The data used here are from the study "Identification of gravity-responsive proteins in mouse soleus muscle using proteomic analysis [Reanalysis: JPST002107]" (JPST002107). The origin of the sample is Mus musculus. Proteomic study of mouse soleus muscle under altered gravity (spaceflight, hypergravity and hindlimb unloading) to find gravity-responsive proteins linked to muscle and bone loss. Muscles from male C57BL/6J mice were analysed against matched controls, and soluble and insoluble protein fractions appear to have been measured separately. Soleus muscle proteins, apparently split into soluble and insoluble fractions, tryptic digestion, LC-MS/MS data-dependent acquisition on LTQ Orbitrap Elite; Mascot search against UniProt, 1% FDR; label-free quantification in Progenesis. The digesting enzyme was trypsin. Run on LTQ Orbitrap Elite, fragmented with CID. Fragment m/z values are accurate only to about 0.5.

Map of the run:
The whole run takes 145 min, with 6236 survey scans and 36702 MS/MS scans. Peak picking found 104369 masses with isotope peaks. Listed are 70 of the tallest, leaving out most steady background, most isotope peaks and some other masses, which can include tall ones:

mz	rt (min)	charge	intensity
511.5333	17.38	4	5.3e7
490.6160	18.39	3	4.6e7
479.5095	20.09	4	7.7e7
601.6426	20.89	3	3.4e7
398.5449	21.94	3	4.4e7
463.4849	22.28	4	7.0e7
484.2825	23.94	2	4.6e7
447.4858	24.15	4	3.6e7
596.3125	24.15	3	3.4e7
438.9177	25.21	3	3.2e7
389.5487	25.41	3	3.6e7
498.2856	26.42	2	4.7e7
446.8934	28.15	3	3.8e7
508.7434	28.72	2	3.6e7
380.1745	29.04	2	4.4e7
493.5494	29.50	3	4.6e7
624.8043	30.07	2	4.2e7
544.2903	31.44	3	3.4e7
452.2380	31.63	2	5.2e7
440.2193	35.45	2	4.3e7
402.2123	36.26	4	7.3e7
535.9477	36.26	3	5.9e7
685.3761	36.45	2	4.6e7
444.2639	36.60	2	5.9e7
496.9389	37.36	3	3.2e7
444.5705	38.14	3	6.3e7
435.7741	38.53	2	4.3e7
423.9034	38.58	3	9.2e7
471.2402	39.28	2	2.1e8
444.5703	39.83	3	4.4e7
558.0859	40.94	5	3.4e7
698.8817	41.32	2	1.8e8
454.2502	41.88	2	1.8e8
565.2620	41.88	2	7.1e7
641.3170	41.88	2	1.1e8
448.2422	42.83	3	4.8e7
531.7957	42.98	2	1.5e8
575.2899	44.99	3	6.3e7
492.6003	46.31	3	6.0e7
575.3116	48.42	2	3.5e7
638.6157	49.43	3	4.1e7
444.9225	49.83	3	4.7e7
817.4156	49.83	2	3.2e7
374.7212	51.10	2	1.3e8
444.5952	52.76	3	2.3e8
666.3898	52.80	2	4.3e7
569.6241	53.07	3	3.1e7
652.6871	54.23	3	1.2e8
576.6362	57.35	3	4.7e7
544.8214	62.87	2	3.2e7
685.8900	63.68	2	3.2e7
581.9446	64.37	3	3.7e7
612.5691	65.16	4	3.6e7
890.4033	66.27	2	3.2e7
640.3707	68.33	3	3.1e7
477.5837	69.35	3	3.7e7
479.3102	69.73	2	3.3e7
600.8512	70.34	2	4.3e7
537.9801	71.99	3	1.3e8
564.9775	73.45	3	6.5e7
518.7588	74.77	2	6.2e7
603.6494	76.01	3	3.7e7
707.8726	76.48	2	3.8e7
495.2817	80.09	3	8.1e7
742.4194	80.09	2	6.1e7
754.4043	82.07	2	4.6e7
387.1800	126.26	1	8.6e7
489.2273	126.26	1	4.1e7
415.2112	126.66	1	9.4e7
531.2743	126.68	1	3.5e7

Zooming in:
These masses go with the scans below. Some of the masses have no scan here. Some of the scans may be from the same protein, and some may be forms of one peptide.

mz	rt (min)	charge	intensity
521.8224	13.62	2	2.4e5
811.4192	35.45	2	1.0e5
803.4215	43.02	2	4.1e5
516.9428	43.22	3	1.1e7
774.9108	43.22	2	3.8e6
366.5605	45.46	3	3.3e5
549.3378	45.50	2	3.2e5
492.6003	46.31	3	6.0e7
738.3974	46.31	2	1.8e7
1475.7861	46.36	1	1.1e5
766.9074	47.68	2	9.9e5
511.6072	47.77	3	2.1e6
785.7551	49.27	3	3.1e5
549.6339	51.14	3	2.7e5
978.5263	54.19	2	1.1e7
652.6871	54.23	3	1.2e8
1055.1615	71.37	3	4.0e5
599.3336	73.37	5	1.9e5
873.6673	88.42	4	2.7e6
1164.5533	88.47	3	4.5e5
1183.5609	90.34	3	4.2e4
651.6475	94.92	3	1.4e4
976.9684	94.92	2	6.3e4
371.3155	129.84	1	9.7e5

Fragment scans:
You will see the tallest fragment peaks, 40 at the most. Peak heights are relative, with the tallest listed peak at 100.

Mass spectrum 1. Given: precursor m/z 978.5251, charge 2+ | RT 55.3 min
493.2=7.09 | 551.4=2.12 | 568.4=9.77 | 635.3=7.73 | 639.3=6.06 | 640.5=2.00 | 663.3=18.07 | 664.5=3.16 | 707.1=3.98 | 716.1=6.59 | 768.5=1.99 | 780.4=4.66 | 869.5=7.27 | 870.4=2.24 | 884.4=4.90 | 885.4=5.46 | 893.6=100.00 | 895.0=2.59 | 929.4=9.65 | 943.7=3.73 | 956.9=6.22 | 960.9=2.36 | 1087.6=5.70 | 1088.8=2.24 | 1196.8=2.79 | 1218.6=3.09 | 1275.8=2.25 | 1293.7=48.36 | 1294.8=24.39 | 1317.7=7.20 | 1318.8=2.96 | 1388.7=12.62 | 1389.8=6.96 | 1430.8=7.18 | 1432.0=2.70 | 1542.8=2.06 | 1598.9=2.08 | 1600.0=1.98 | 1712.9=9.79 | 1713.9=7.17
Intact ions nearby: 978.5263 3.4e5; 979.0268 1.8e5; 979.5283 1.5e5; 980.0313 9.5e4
Proposed peptides: {"VAPEEHPTLLTEAPLNPK": "99%"}
Source protein: Actin, alpha skeletal muscle (Acta1, P68134) (or a close relative)
Assigned peaks: 568.4 = y5, 639.3 = y6, 768.5 = y7, 869.5 = y8, 1196.8 = y11, 1293.7 = y12, 1430.8 = y13, 716.1 = y13(2+), 780.4 = y14(2+), 893.6 = y16(2+), 929.4 = y17(2+), 663.3 = b6, 1087.6 = b10, 1317.7 = b12, 1388.7 = b13, 1598.9 = b15, 1712.9 = b16, 551.4 = y5-NH3, 1275.8 = y12-H2O, 707.1 = y13-H2O(2+), 1542.8 = y14-NH3, 884.4 = y16-H2O(2+), 635.3 = a6, 640.5 = y6 M+1, 664.5 = b6 M+1, 870.4 = y8 M+1, 1088.8 = b10 M+1, 1294.8 = y12 M+1, 1318.8 = b12 M+1, 1389.8 = b13 M+1, 1432.0 = y13 M+1, 1600.0 = b15 M+1, 1713.9 = b16 M+1

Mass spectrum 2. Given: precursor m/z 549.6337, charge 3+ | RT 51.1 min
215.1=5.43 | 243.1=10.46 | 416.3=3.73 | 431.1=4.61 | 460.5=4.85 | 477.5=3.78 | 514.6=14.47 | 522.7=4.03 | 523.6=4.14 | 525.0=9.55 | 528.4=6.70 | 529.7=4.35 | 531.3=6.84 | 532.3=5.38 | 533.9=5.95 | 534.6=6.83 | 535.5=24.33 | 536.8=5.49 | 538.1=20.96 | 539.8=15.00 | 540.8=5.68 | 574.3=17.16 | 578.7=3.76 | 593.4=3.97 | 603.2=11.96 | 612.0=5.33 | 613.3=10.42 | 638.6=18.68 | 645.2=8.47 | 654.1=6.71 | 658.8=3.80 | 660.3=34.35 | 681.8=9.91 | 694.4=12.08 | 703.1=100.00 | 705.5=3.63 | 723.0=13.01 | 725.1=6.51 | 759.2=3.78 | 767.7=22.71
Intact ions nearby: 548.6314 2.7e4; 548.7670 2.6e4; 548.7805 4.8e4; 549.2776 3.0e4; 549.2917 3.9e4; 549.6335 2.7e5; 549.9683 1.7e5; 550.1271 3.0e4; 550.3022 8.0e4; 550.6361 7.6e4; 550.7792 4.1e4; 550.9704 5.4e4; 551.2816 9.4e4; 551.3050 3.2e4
Proposed peptides: {"IEEALGDK[Carbamyl]AVFAGRK": "80%", "none of these": "20%"}
Source protein: Beta-enolase (Eno3, P21550), if the peptide is right
Assigned peaks: 460.5 = y8(2+), 603.2 = y11(2+), 638.6 = y12(2+), 703.1 = y13(2+), 767.7 = y14(2+), 243.1 = b2, 613.3 = b6, 535.5 = b10(2+), 660.3 = y6-NH3, 215.1 = a2

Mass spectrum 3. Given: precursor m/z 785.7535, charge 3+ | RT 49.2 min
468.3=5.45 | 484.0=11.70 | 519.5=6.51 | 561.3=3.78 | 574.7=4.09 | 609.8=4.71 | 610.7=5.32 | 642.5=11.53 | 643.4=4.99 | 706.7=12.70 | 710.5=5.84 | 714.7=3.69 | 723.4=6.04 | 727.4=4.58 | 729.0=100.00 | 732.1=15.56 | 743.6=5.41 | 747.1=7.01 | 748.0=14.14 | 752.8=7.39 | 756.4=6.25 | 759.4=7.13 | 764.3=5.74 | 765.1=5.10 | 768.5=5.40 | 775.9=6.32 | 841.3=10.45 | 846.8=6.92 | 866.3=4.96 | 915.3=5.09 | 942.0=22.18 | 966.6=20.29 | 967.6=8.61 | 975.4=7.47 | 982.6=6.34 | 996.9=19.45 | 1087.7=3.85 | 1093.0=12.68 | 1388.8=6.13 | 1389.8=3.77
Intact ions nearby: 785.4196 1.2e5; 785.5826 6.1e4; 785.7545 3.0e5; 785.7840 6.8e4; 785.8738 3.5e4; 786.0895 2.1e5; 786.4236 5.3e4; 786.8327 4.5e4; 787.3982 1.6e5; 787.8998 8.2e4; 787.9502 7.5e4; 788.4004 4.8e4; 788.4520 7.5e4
Proposed peptides: {"VAPEEHPTLLTEAPLNPK[Carboxymethyl]ANR": "35%", "none of these": "65%"}
Source protein: Actin, alpha skeletal muscle (Acta1, P68134) (or a close relative), if the peptide is right
Assigned peaks: 748.0 = y13(2+), 1093.0 = y19(2+), 729.0 = y19(3+), 1087.7 = b10, 1388.8 = b13, 743.6 = b14(2+), 1389.8 = b13 M+1

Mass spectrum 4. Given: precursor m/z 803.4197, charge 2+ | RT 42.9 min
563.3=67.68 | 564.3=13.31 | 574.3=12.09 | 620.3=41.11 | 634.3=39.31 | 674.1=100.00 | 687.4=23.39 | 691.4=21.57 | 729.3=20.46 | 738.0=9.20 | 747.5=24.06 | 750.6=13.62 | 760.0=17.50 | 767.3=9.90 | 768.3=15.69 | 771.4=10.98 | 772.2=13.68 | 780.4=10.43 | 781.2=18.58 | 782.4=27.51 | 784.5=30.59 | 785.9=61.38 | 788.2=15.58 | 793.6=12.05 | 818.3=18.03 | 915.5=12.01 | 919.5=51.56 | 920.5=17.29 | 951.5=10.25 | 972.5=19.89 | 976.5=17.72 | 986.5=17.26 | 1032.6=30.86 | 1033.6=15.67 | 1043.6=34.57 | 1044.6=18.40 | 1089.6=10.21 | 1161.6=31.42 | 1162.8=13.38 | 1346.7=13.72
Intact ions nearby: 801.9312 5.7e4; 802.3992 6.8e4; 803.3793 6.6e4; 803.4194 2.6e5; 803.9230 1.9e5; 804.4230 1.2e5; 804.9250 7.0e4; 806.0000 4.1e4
Proposed peptides: {"MQK[Carbamidomethyl]EITALAPSTMK": "70%", "none of these": "30%"}
Source protein: Actin, alpha skeletal muscle (Acta1, P68134) (or a close relative), if the peptide is right
Assigned peaks: 563.3 = y5, 634.3 = y6, 747.5 = y7, 818.3 = y8, 919.5 = y9, 1032.6 = y10, 1161.6 = y11, 1346.7 = y12, 674.1 = y12(2+), 738.0 = y13(2+), 574.3 = b4, 687.4 = b5, 972.5 = b8, 1043.6 = b9, 771.4 = b6-NH3, 564.3 = y5 M+1, 920.5 = y9 M+1, 1033.6 = y10 M+1, 1044.6 = b9 M+1, 1162.8 = y11 M+1

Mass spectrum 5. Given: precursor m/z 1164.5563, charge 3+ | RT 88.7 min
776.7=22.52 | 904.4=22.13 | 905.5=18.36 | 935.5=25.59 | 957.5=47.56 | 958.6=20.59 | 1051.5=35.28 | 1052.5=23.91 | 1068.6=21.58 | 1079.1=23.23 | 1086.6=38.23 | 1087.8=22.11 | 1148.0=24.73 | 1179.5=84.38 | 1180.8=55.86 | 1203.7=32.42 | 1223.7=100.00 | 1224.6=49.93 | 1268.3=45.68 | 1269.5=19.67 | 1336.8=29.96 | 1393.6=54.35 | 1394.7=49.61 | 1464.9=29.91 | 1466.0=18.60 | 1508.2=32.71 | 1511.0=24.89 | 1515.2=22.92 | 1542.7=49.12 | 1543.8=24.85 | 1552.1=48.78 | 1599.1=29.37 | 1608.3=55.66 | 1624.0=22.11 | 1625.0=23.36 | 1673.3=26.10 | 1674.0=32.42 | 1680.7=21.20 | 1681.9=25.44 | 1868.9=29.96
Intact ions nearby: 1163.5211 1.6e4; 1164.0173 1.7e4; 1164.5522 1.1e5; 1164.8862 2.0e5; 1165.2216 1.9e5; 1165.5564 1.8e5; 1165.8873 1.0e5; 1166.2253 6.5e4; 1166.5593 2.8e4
Proposed peptides: {"FRC[Carbamidomethyl]PETLFQPSFIGMESAGIHETTYNSIMK": "99%"}
Source protein: Actin, alpha skeletal muscle (Acta1, P68134) (or a close relative)
Assigned peaks: 957.5 = y8, 1086.6 = y9, 1223.7 = y10, 1336.8 = y11, 1393.6 = y12, 1464.9 = y13, 776.7 = y14(2+), 1868.9 = y17, 1515.2 = y27(2+), 904.4 = b7, 1051.5 = b8, 1179.5 = b9, 1511.0 = b12, 1624.0 = b13, 1203.7 = b21(2+), 1268.3 = b22(2+), 1508.2 = b26(2+), 1068.6 = y9-H2O, 1599.1 = b28-H2O(2+), 1680.7 = y15 or b14, 958.6 = y8 M+1, 1052.5 = b8 M+1, 1087.8 = y9 M+1, 1224.6 = y10 M+1, 1394.7 = y12 M+1, 1466.0 = y13 M+1, 1625.0 = b13 M+1

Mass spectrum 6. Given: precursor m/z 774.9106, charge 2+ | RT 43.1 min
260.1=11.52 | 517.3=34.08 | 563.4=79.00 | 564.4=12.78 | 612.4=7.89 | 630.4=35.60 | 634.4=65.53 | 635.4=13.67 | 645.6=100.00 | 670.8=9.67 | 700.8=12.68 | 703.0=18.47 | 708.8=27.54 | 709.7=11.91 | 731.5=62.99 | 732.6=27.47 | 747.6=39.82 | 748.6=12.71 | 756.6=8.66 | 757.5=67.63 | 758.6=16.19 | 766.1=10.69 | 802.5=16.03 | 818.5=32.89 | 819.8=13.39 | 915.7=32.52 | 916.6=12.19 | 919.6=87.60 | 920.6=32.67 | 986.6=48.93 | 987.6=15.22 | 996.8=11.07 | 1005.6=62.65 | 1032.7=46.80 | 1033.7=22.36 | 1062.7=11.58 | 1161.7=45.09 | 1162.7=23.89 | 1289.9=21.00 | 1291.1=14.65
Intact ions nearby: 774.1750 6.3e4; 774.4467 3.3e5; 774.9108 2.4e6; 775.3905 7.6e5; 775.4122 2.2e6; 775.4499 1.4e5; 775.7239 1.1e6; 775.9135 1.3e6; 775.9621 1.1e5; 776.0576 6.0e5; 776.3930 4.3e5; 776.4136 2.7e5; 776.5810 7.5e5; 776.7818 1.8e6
Proposed peptides: {"MQKEITALAPSTMK": "99%"}
Source protein: Actin, alpha skeletal muscle (Acta1, P68134) (or a close relative)
Assigned peaks: 563.4 = y5, 634.4 = y6, 747.6 = y7, 818.5 = y8, 919.6 = y9, 1032.7 = y10, 1161.7 = y11, 1289.9 = y12, 645.6 = y12(2+), 260.1 = b2, 517.3 = b4, 630.4 = b5, 731.5 = b6, 802.5 = b7, 915.7 = b8, 986.6 = b9, 612.4 = b5-H2O, 766.1 = precursor-H2O(2+), 564.4 = y5 M+1, 635.4 = y6 M+1, 732.6 = b6 M+1, 748.6 = y7 M+1, 916.6 = b8 M+1, 920.6 = y9 M+1, 987.6 = b9 M+1, 1033.7 = y10 M+1, 1162.7 = y11 M+1

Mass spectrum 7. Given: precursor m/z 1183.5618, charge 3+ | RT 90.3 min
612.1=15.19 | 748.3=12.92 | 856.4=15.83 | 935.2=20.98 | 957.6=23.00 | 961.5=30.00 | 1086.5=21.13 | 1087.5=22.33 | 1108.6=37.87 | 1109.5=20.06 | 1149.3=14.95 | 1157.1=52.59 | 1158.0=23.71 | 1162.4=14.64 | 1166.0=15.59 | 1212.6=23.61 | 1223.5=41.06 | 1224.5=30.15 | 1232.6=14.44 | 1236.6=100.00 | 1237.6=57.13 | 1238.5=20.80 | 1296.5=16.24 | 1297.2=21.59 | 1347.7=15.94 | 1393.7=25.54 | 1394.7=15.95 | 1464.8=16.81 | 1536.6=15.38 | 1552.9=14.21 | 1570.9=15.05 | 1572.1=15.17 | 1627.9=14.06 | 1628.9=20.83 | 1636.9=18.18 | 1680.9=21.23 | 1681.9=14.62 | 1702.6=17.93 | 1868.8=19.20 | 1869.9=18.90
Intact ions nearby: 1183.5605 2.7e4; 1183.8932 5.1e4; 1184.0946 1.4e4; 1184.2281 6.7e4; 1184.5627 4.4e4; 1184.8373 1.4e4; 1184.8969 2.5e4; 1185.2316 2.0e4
Proposed peptides: {"[Carbamidomethyl]-FRC[Carbamidomethyl]PETLFQPSFIGMESAGIHETTYNSIMK": "35%", "FRC[Carbamidomethyl]PE[Carbamidomethyl]TLFQPSFIGMESAGIHETTYNSIMK": "5%", "none of these": "60%"}
These differ only in where the modification sits.
Source protein: Actin, alpha skeletal muscle (Acta1, P68134) (or a close relative), if the peptide is right
Assigned peaks under the best match: 856.4 = y7, 957.6 = y8, 1086.5 = y9, 1223.5 = y10, 1393.7 = y12, 1464.8 = y13, 1157.1 = y21(2+), 961.5 = b7, 1236.6 = b9, 1296.5 = b22(2+), 1536.6 = b26(2+), 1570.9 = b27-H2O(2+), 935.2 = y17(2+) or b15(2+), 1108.6 = b8 or y20(2+), 1680.9 = y15 or b13, 1868.8 = y17 or b15, 1224.5 = y10 M+1, 1237.6 = b9 M+1, 1394.7 = y12 M+1

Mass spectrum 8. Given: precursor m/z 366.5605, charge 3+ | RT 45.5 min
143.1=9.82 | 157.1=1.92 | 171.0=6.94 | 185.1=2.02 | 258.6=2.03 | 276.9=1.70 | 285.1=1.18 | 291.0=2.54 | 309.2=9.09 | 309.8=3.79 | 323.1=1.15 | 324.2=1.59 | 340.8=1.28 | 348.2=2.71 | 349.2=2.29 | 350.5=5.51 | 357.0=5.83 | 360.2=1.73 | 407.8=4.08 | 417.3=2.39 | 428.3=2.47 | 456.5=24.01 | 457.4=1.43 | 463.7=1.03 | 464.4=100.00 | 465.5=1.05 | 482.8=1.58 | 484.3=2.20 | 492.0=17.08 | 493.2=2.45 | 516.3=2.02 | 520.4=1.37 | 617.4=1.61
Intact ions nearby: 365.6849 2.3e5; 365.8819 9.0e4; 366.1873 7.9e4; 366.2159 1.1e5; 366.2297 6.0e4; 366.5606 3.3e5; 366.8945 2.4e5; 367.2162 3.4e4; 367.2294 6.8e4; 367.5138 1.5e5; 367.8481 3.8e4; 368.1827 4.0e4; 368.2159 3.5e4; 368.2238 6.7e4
Proposed peptides: {"GLLNAIVIRE": "99%"}
Source protein: Ornithine aminotransferase, mitochondrial (Oat, P29758)
Assigned peaks: 417.3 = y3, 516.3 = y4, 407.8 = y7(2+), 464.4 = y8(2+), 171.0 = b2, 143.1 = a2

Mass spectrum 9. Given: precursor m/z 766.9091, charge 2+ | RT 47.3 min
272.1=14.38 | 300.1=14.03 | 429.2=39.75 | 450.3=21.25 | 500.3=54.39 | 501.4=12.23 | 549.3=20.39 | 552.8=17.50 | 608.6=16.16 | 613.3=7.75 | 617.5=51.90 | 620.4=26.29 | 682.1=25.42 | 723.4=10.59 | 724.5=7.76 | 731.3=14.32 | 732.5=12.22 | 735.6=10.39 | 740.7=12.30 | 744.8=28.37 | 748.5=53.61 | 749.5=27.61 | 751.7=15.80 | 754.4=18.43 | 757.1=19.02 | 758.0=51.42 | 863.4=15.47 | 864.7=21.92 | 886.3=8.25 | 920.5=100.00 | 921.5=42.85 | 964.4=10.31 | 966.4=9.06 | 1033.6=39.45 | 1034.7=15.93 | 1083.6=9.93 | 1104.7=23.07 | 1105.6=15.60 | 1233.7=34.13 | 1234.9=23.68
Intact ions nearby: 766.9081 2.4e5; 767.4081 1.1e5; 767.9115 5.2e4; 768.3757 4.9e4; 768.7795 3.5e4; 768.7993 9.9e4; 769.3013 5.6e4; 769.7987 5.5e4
Proposed peptides: {"[Carbamidomethyl]-IEEALGDKAVFAGR": "85%", "none of these": "15%"}
Source protein: Beta-enolase (Eno3, P21550)
Assigned peaks: 450.3 = y4, 549.3 = y5, 620.4 = y6, 748.5 = y7, 863.4 = y8, 920.5 = y9, 1033.6 = y10, 1104.7 = y11, 552.8 = y11(2+), 1233.7 = y12, 617.5 = y12(2+), 682.1 = y13(2+), 300.1 = b2, 429.2 = b3, 500.3 = b4, 613.3 = b5, 1083.6 = b10, 608.6 = y12-H2O(2+), 966.4 = b9-H2O, 272.1 = a2, 758.0 = precursor-H2O(2+), 501.4 = b4 M+1, 749.5 = y7 M+1, 921.5 = y9 M+1, 1034.7 = y10 M+1, 1105.6 = y11 M+1

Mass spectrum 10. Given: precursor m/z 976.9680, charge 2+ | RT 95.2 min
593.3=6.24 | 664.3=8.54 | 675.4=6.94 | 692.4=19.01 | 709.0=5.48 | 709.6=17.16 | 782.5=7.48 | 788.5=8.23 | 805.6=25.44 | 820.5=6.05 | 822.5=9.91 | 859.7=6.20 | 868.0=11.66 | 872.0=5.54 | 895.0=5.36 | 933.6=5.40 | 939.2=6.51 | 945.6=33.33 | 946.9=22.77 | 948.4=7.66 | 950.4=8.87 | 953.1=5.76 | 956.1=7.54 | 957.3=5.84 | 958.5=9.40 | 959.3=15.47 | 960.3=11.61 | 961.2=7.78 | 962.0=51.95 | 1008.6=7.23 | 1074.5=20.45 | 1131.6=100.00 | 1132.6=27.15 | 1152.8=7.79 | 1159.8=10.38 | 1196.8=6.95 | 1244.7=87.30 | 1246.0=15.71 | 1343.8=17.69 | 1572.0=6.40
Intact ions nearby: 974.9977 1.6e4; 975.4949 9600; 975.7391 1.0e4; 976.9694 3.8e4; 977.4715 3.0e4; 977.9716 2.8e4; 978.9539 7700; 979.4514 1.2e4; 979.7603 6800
Proposed peptides: {"AFYNNVLGEYEEYITK": "99%"}
Source protein: Ornithine aminotransferase, mitochondrial (Oat, P29758)
Assigned peaks: 782.5 = y6, 945.6 = y7, 1074.5 = y8, 1131.6 = y9, 1244.7 = y10, 1343.8 = y11, 1572.0 = y13, 868.0 = y14(2+), 822.5 = b7, 1008.6 = b9, 593.3 = b5-NH3, 692.4 = b6-NH3, 805.6 = b7-NH3, 1132.6 = y9 M+1

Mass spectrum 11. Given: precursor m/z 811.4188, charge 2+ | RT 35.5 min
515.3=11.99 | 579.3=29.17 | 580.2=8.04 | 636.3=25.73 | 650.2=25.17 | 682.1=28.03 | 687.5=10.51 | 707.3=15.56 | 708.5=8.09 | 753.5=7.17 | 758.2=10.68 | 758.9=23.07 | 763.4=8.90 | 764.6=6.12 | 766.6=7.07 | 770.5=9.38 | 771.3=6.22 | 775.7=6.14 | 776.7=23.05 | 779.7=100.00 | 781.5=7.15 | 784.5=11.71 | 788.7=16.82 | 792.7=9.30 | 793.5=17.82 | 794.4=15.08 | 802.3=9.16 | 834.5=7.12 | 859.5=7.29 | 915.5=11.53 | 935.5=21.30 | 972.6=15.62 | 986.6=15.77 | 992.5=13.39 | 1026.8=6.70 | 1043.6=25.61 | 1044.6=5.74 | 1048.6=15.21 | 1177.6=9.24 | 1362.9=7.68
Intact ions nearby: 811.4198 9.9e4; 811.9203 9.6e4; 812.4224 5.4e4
Proposed peptides: {"MQK[Carbamidomethyl]EITALAPSTM[Oxidation]K": "60%", "[Carbamidomethyl]-MQKEITALAPSTM[Oxidation]K": "10%", "none of these": "30%"}
These differ only in where the modification sits.
Source protein: Actin, alpha skeletal muscle (Acta1, P68134) (or a close relative), if the peptide is right
Assigned peaks under the best match: 579.3 = y5, 763.4 = y7, 834.5 = y8, 935.5 = y9, 1048.6 = y10, 1177.6 = y11, 1362.9 = y12, 682.1 = y12(2+), 687.5 = b5, 859.5 = b7, 972.6 = b8, 1043.6 = b9, 770.5 = b6-H2O, 802.3 = precursor-H2O(2+), 580.2 = y5 M+1, 1044.6 = b9 M+1

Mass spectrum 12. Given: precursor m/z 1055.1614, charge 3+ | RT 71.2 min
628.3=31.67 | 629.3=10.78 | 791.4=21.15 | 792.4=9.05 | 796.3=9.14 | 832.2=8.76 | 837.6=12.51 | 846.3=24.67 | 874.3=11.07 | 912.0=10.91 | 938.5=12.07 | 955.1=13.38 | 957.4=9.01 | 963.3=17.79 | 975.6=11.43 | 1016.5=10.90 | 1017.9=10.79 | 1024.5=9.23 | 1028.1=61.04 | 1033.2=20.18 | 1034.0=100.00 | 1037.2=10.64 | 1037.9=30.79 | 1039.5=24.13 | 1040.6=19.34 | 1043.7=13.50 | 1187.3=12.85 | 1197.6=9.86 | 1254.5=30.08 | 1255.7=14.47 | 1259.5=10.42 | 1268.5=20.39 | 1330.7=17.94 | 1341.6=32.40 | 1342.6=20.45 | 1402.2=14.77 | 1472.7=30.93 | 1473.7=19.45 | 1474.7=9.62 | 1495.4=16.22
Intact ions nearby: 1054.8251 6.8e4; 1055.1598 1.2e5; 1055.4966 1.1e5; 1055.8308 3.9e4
Proposed peptides: {"C[Carbamidomethyl]DIDIRKDLYAN[Deamidated]NVMSGGTTM[Oxidation]YPGIADR": "40%", "C[Carbamidomethyl]DIDIRKDLYANN[Deamidated]VMSGGTTM[Oxidation]YPGIADR": "20%", "C[Carbamidomethyl]DIDIRKDLYANNVMSGGTTM[Oxidation]YPGIADR at M+1": "15%", "none of these": "25%"}
Source protein: Actin, alpha skeletal muscle (Acta1, P68134), if the peptide is right
Assigned peaks under the best match: 628.3 = y6, 791.4 = y7, 938.5 = y8, 1039.5 = y9, 1197.6 = y11, 1254.5 = y12, 1341.6 = y13, 1472.7 = y14, 1017.9 = y19(2+), 1330.7 = y24(2+), 1016.5 = b8, 912.0 = b15(2+), 1268.5 = b22(2+), 1402.2 = b25(2+), 1495.4 = b27(2+), 837.6 = b14-H2O(2+), 846.3 = b14(2+) or b22(3+), 1187.3 = b21(2+) or y22-H2O(2+), 629.3 = y6 M+1, 792.4 = y7 M+1, 1040.6 = y9 M+1, 1255.7 = y12 M+1, 1342.6 = y13 M+1, 1473.7 = y14 M+1

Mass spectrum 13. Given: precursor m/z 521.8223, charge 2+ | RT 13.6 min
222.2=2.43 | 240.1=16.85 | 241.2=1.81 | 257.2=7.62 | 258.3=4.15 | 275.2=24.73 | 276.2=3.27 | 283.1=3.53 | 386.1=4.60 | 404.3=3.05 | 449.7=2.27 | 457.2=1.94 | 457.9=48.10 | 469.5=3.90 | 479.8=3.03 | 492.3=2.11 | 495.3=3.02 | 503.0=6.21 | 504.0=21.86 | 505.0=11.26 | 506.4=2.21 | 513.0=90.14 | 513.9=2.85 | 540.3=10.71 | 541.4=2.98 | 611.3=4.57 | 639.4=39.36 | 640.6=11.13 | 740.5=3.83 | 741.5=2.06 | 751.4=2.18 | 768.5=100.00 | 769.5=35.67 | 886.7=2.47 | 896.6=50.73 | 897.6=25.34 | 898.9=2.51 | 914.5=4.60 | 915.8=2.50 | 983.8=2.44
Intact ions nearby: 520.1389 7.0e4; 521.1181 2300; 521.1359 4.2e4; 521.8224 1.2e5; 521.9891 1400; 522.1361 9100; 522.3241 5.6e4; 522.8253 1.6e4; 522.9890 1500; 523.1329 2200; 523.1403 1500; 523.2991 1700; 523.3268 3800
Proposed peptides: {"RIAQAVEKK": "99%"}
Source protein: Beta-enolase (Eno3, P21550)
Assigned peaks: 275.2 = y2, 404.3 = y3, 886.7 = y8, 540.3 = b5, 639.4 = b6, 768.5 = b7, 896.6 = b8, 257.2 = y2-H2O, 751.4 = b7-NH3, 740.5 = a7, 513.0 = precursor-H2O(2+), 541.4 = b5 M+1, 640.6 = b6 M+1, 769.5 = b7 M+1, 897.6 = b8 M+1

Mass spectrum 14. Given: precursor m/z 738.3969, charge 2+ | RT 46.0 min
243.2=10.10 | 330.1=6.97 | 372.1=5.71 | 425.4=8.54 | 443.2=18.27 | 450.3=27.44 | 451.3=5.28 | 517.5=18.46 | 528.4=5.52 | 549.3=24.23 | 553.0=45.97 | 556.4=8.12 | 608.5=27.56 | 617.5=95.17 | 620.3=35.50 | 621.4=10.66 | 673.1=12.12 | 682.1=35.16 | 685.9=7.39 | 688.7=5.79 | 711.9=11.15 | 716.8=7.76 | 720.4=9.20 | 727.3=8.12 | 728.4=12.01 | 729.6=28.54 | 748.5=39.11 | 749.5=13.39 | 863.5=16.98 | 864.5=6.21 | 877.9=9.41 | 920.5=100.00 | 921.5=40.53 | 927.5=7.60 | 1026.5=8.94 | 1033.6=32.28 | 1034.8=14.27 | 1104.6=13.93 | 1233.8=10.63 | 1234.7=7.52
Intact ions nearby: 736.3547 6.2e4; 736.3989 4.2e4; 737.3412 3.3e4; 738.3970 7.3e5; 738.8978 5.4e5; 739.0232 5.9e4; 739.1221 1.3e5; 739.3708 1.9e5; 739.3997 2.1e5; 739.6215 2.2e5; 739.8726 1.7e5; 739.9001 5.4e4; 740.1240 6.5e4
Compared with scan 9, the neutral mass is about 57.02 Da lighter. The peaks in common include scan 9's y8, y9, y10, y11, y11(2+), y12, y12(2+) and y13(2+). Shifted by that mass: scan 9's b2 to 243.2, b3 to 372.1, b4 to 443.2, b5 to 556.4, b10 to 1026.5.
Proposed peptides: {"IEEALGDKAVFAGR": "99%"}
Source protein: Beta-enolase (Eno3, P21550)
Assigned peaks: 450.3 = y4, 549.3 = y5, 620.3 = y6, 748.5 = y7, 863.5 = y8, 920.5 = y9, 1033.6 = y10, 517.5 = y10(2+), 1104.6 = y11, 553.0 = y11(2+), 1233.8 = y12, 617.5 = y12(2+), 682.1 = y13(2+), 243.2 = b2, 372.1 = b3, 443.2 = b4, 556.4 = b5, 728.4 = b7, 927.5 = b9, 1026.5 = b10, 608.5 = y12-H2O(2+), 673.1 = y13-H2O(2+), 425.4 = b4-H2O, 528.4 = a5, 729.6 = precursor-H2O(2+), 451.3 = y4 M+1, 621.4 = y6 M+1, 749.5 = y7 M+1, 864.5 = y8 M+1, 921.5 = y9 M+1, 1234.7 = y12 M+1

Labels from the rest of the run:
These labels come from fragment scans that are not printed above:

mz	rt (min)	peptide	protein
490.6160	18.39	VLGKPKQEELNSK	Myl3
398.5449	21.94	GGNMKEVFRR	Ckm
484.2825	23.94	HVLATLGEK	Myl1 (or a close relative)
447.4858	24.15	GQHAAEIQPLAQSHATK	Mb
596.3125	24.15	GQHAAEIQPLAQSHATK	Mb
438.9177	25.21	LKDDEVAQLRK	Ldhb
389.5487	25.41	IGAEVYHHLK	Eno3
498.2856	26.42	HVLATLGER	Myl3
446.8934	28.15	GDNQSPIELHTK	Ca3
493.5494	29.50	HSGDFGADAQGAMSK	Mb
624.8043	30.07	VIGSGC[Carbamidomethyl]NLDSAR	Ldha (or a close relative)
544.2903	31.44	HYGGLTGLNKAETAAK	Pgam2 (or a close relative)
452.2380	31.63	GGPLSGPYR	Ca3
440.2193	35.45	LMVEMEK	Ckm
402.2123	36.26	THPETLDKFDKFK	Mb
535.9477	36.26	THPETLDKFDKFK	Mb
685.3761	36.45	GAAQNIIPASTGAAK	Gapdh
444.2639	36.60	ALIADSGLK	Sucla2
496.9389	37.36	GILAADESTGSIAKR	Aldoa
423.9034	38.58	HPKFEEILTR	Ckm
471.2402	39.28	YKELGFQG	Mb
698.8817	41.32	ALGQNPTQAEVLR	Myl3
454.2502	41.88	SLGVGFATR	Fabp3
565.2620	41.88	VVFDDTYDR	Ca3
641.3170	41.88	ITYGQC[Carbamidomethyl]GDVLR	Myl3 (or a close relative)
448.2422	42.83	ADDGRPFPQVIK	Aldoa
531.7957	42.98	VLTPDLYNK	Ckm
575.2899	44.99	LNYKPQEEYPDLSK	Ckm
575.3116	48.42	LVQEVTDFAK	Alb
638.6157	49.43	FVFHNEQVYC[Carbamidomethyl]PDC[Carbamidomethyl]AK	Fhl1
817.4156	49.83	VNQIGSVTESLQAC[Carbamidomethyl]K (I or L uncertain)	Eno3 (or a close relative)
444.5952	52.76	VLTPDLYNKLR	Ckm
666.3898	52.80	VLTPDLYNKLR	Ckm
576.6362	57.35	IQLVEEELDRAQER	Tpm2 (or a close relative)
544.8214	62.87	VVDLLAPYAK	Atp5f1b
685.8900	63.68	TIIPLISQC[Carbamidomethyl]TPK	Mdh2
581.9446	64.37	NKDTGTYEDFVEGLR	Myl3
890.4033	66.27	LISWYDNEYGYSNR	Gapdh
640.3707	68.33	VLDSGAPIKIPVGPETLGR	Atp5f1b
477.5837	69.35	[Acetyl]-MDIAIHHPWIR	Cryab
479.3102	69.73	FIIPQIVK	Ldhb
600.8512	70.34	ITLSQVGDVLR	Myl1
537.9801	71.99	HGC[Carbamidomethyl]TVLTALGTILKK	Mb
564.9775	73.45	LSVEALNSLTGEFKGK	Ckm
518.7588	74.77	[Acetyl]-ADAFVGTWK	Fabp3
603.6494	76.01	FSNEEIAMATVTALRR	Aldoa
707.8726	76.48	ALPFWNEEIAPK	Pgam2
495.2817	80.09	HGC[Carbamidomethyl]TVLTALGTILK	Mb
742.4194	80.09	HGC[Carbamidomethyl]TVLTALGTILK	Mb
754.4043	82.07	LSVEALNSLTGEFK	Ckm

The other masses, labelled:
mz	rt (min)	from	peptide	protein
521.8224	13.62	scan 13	RIAQAVEKK	Eno3
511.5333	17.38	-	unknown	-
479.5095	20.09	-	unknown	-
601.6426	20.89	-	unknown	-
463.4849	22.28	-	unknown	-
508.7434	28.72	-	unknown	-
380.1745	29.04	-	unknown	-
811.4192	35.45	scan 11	MQK[Carbamidomethyl]EITALAPSTM[Oxidation]K (uncertain)	Acta1 (or a close relative), if the peptide is right
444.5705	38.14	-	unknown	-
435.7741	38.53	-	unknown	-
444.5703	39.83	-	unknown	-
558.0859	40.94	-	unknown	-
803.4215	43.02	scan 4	MQK[Carbamidomethyl]EITALAPSTMK (uncertain)	Acta1 (or a close relative), if the peptide is right
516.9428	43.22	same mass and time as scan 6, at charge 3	MQKEITALAPSTMK	Acta1 (or a close relative)
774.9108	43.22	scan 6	MQKEITALAPSTMK	Acta1 (or a close relative)
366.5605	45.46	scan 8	GLLNAIVIRE	Oat
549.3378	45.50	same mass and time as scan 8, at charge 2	GLLNAIVIRE	Oat
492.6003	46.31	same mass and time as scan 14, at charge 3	IEEALGDKAVFAGR	Eno3
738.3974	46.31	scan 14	IEEALGDKAVFAGR	Eno3
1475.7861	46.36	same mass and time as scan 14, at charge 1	IEEALGDKAVFAGR	Eno3
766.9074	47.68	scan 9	[Carbamidomethyl]-IEEALGDKAVFAGR	Eno3
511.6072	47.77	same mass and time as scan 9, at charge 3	[Carbamidomethyl]-IEEALGDKAVFAGR	Eno3
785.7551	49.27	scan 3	VAPEEHPTLLTEAPLNPK[Carboxymethyl]ANR (only a guess)	Acta1 (or a close relative), if the peptide is right
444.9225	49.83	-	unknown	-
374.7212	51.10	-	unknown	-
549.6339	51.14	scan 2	IEEALGDK[Carbamyl]AVFAGRK (uncertain)	Eno3, if the peptide is right
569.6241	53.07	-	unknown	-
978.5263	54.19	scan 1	VAPEEHPTLLTEAPLNPK	Acta1 (or a close relative)
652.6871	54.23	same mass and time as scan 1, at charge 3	VAPEEHPTLLTEAPLNPK	Acta1 (or a close relative)
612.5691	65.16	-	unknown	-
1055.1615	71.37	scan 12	C[Carbamidomethyl]DIDIRKDLYAN[Deamidated]NVMSGGTTM[Oxidation]YPGIADR (only a guess)	Acta1, if the peptide is right
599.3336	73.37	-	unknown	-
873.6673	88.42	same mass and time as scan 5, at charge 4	FRC[Carbamidomethyl]PETLFQPSFIGMESAGIHETTYNSIMK	Acta1 (or a close relative)
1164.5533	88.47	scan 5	FRC[Carbamidomethyl]PETLFQPSFIGMESAGIHETTYNSIMK	Acta1 (or a close relative)
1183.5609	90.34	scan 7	[Carbamidomethyl]-FRC[Carbamidomethyl]PETLFQPSFIGMESAGIHETTYNSIMK (only a guess)	Acta1 (or a close relative), if the peptide is right
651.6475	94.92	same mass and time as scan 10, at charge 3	AFYNNVLGEYEEYITK	Oat
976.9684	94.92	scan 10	AFYNNVLGEYEEYITK	Oat
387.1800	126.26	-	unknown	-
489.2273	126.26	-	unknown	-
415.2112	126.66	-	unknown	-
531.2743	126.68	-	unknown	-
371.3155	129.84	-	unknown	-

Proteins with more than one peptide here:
- Scans 1, 5 and 6: 3 peptides of Actin, alpha skeletal muscle (Acta1, P68134). These scans cover residues 98-115, 257-286 and 315-328 of its 377 residues. Each could also come from a close relative. Scans 3, 4, 7, 11 and 12 may belong here too.
- Scans 8 and 10: 2 peptides of Ornithine aminotransferase, mitochondrial (Oat, P29758). These scans cover residues 114-129 and 375-384 of its 439 residues.
- Scans 9, 13 and 14: 2 peptides of Beta-enolase (Eno3, P21550). These scans cover residues 327-335 and 413-426 of its 434 residues. Scan 2 may belong here too.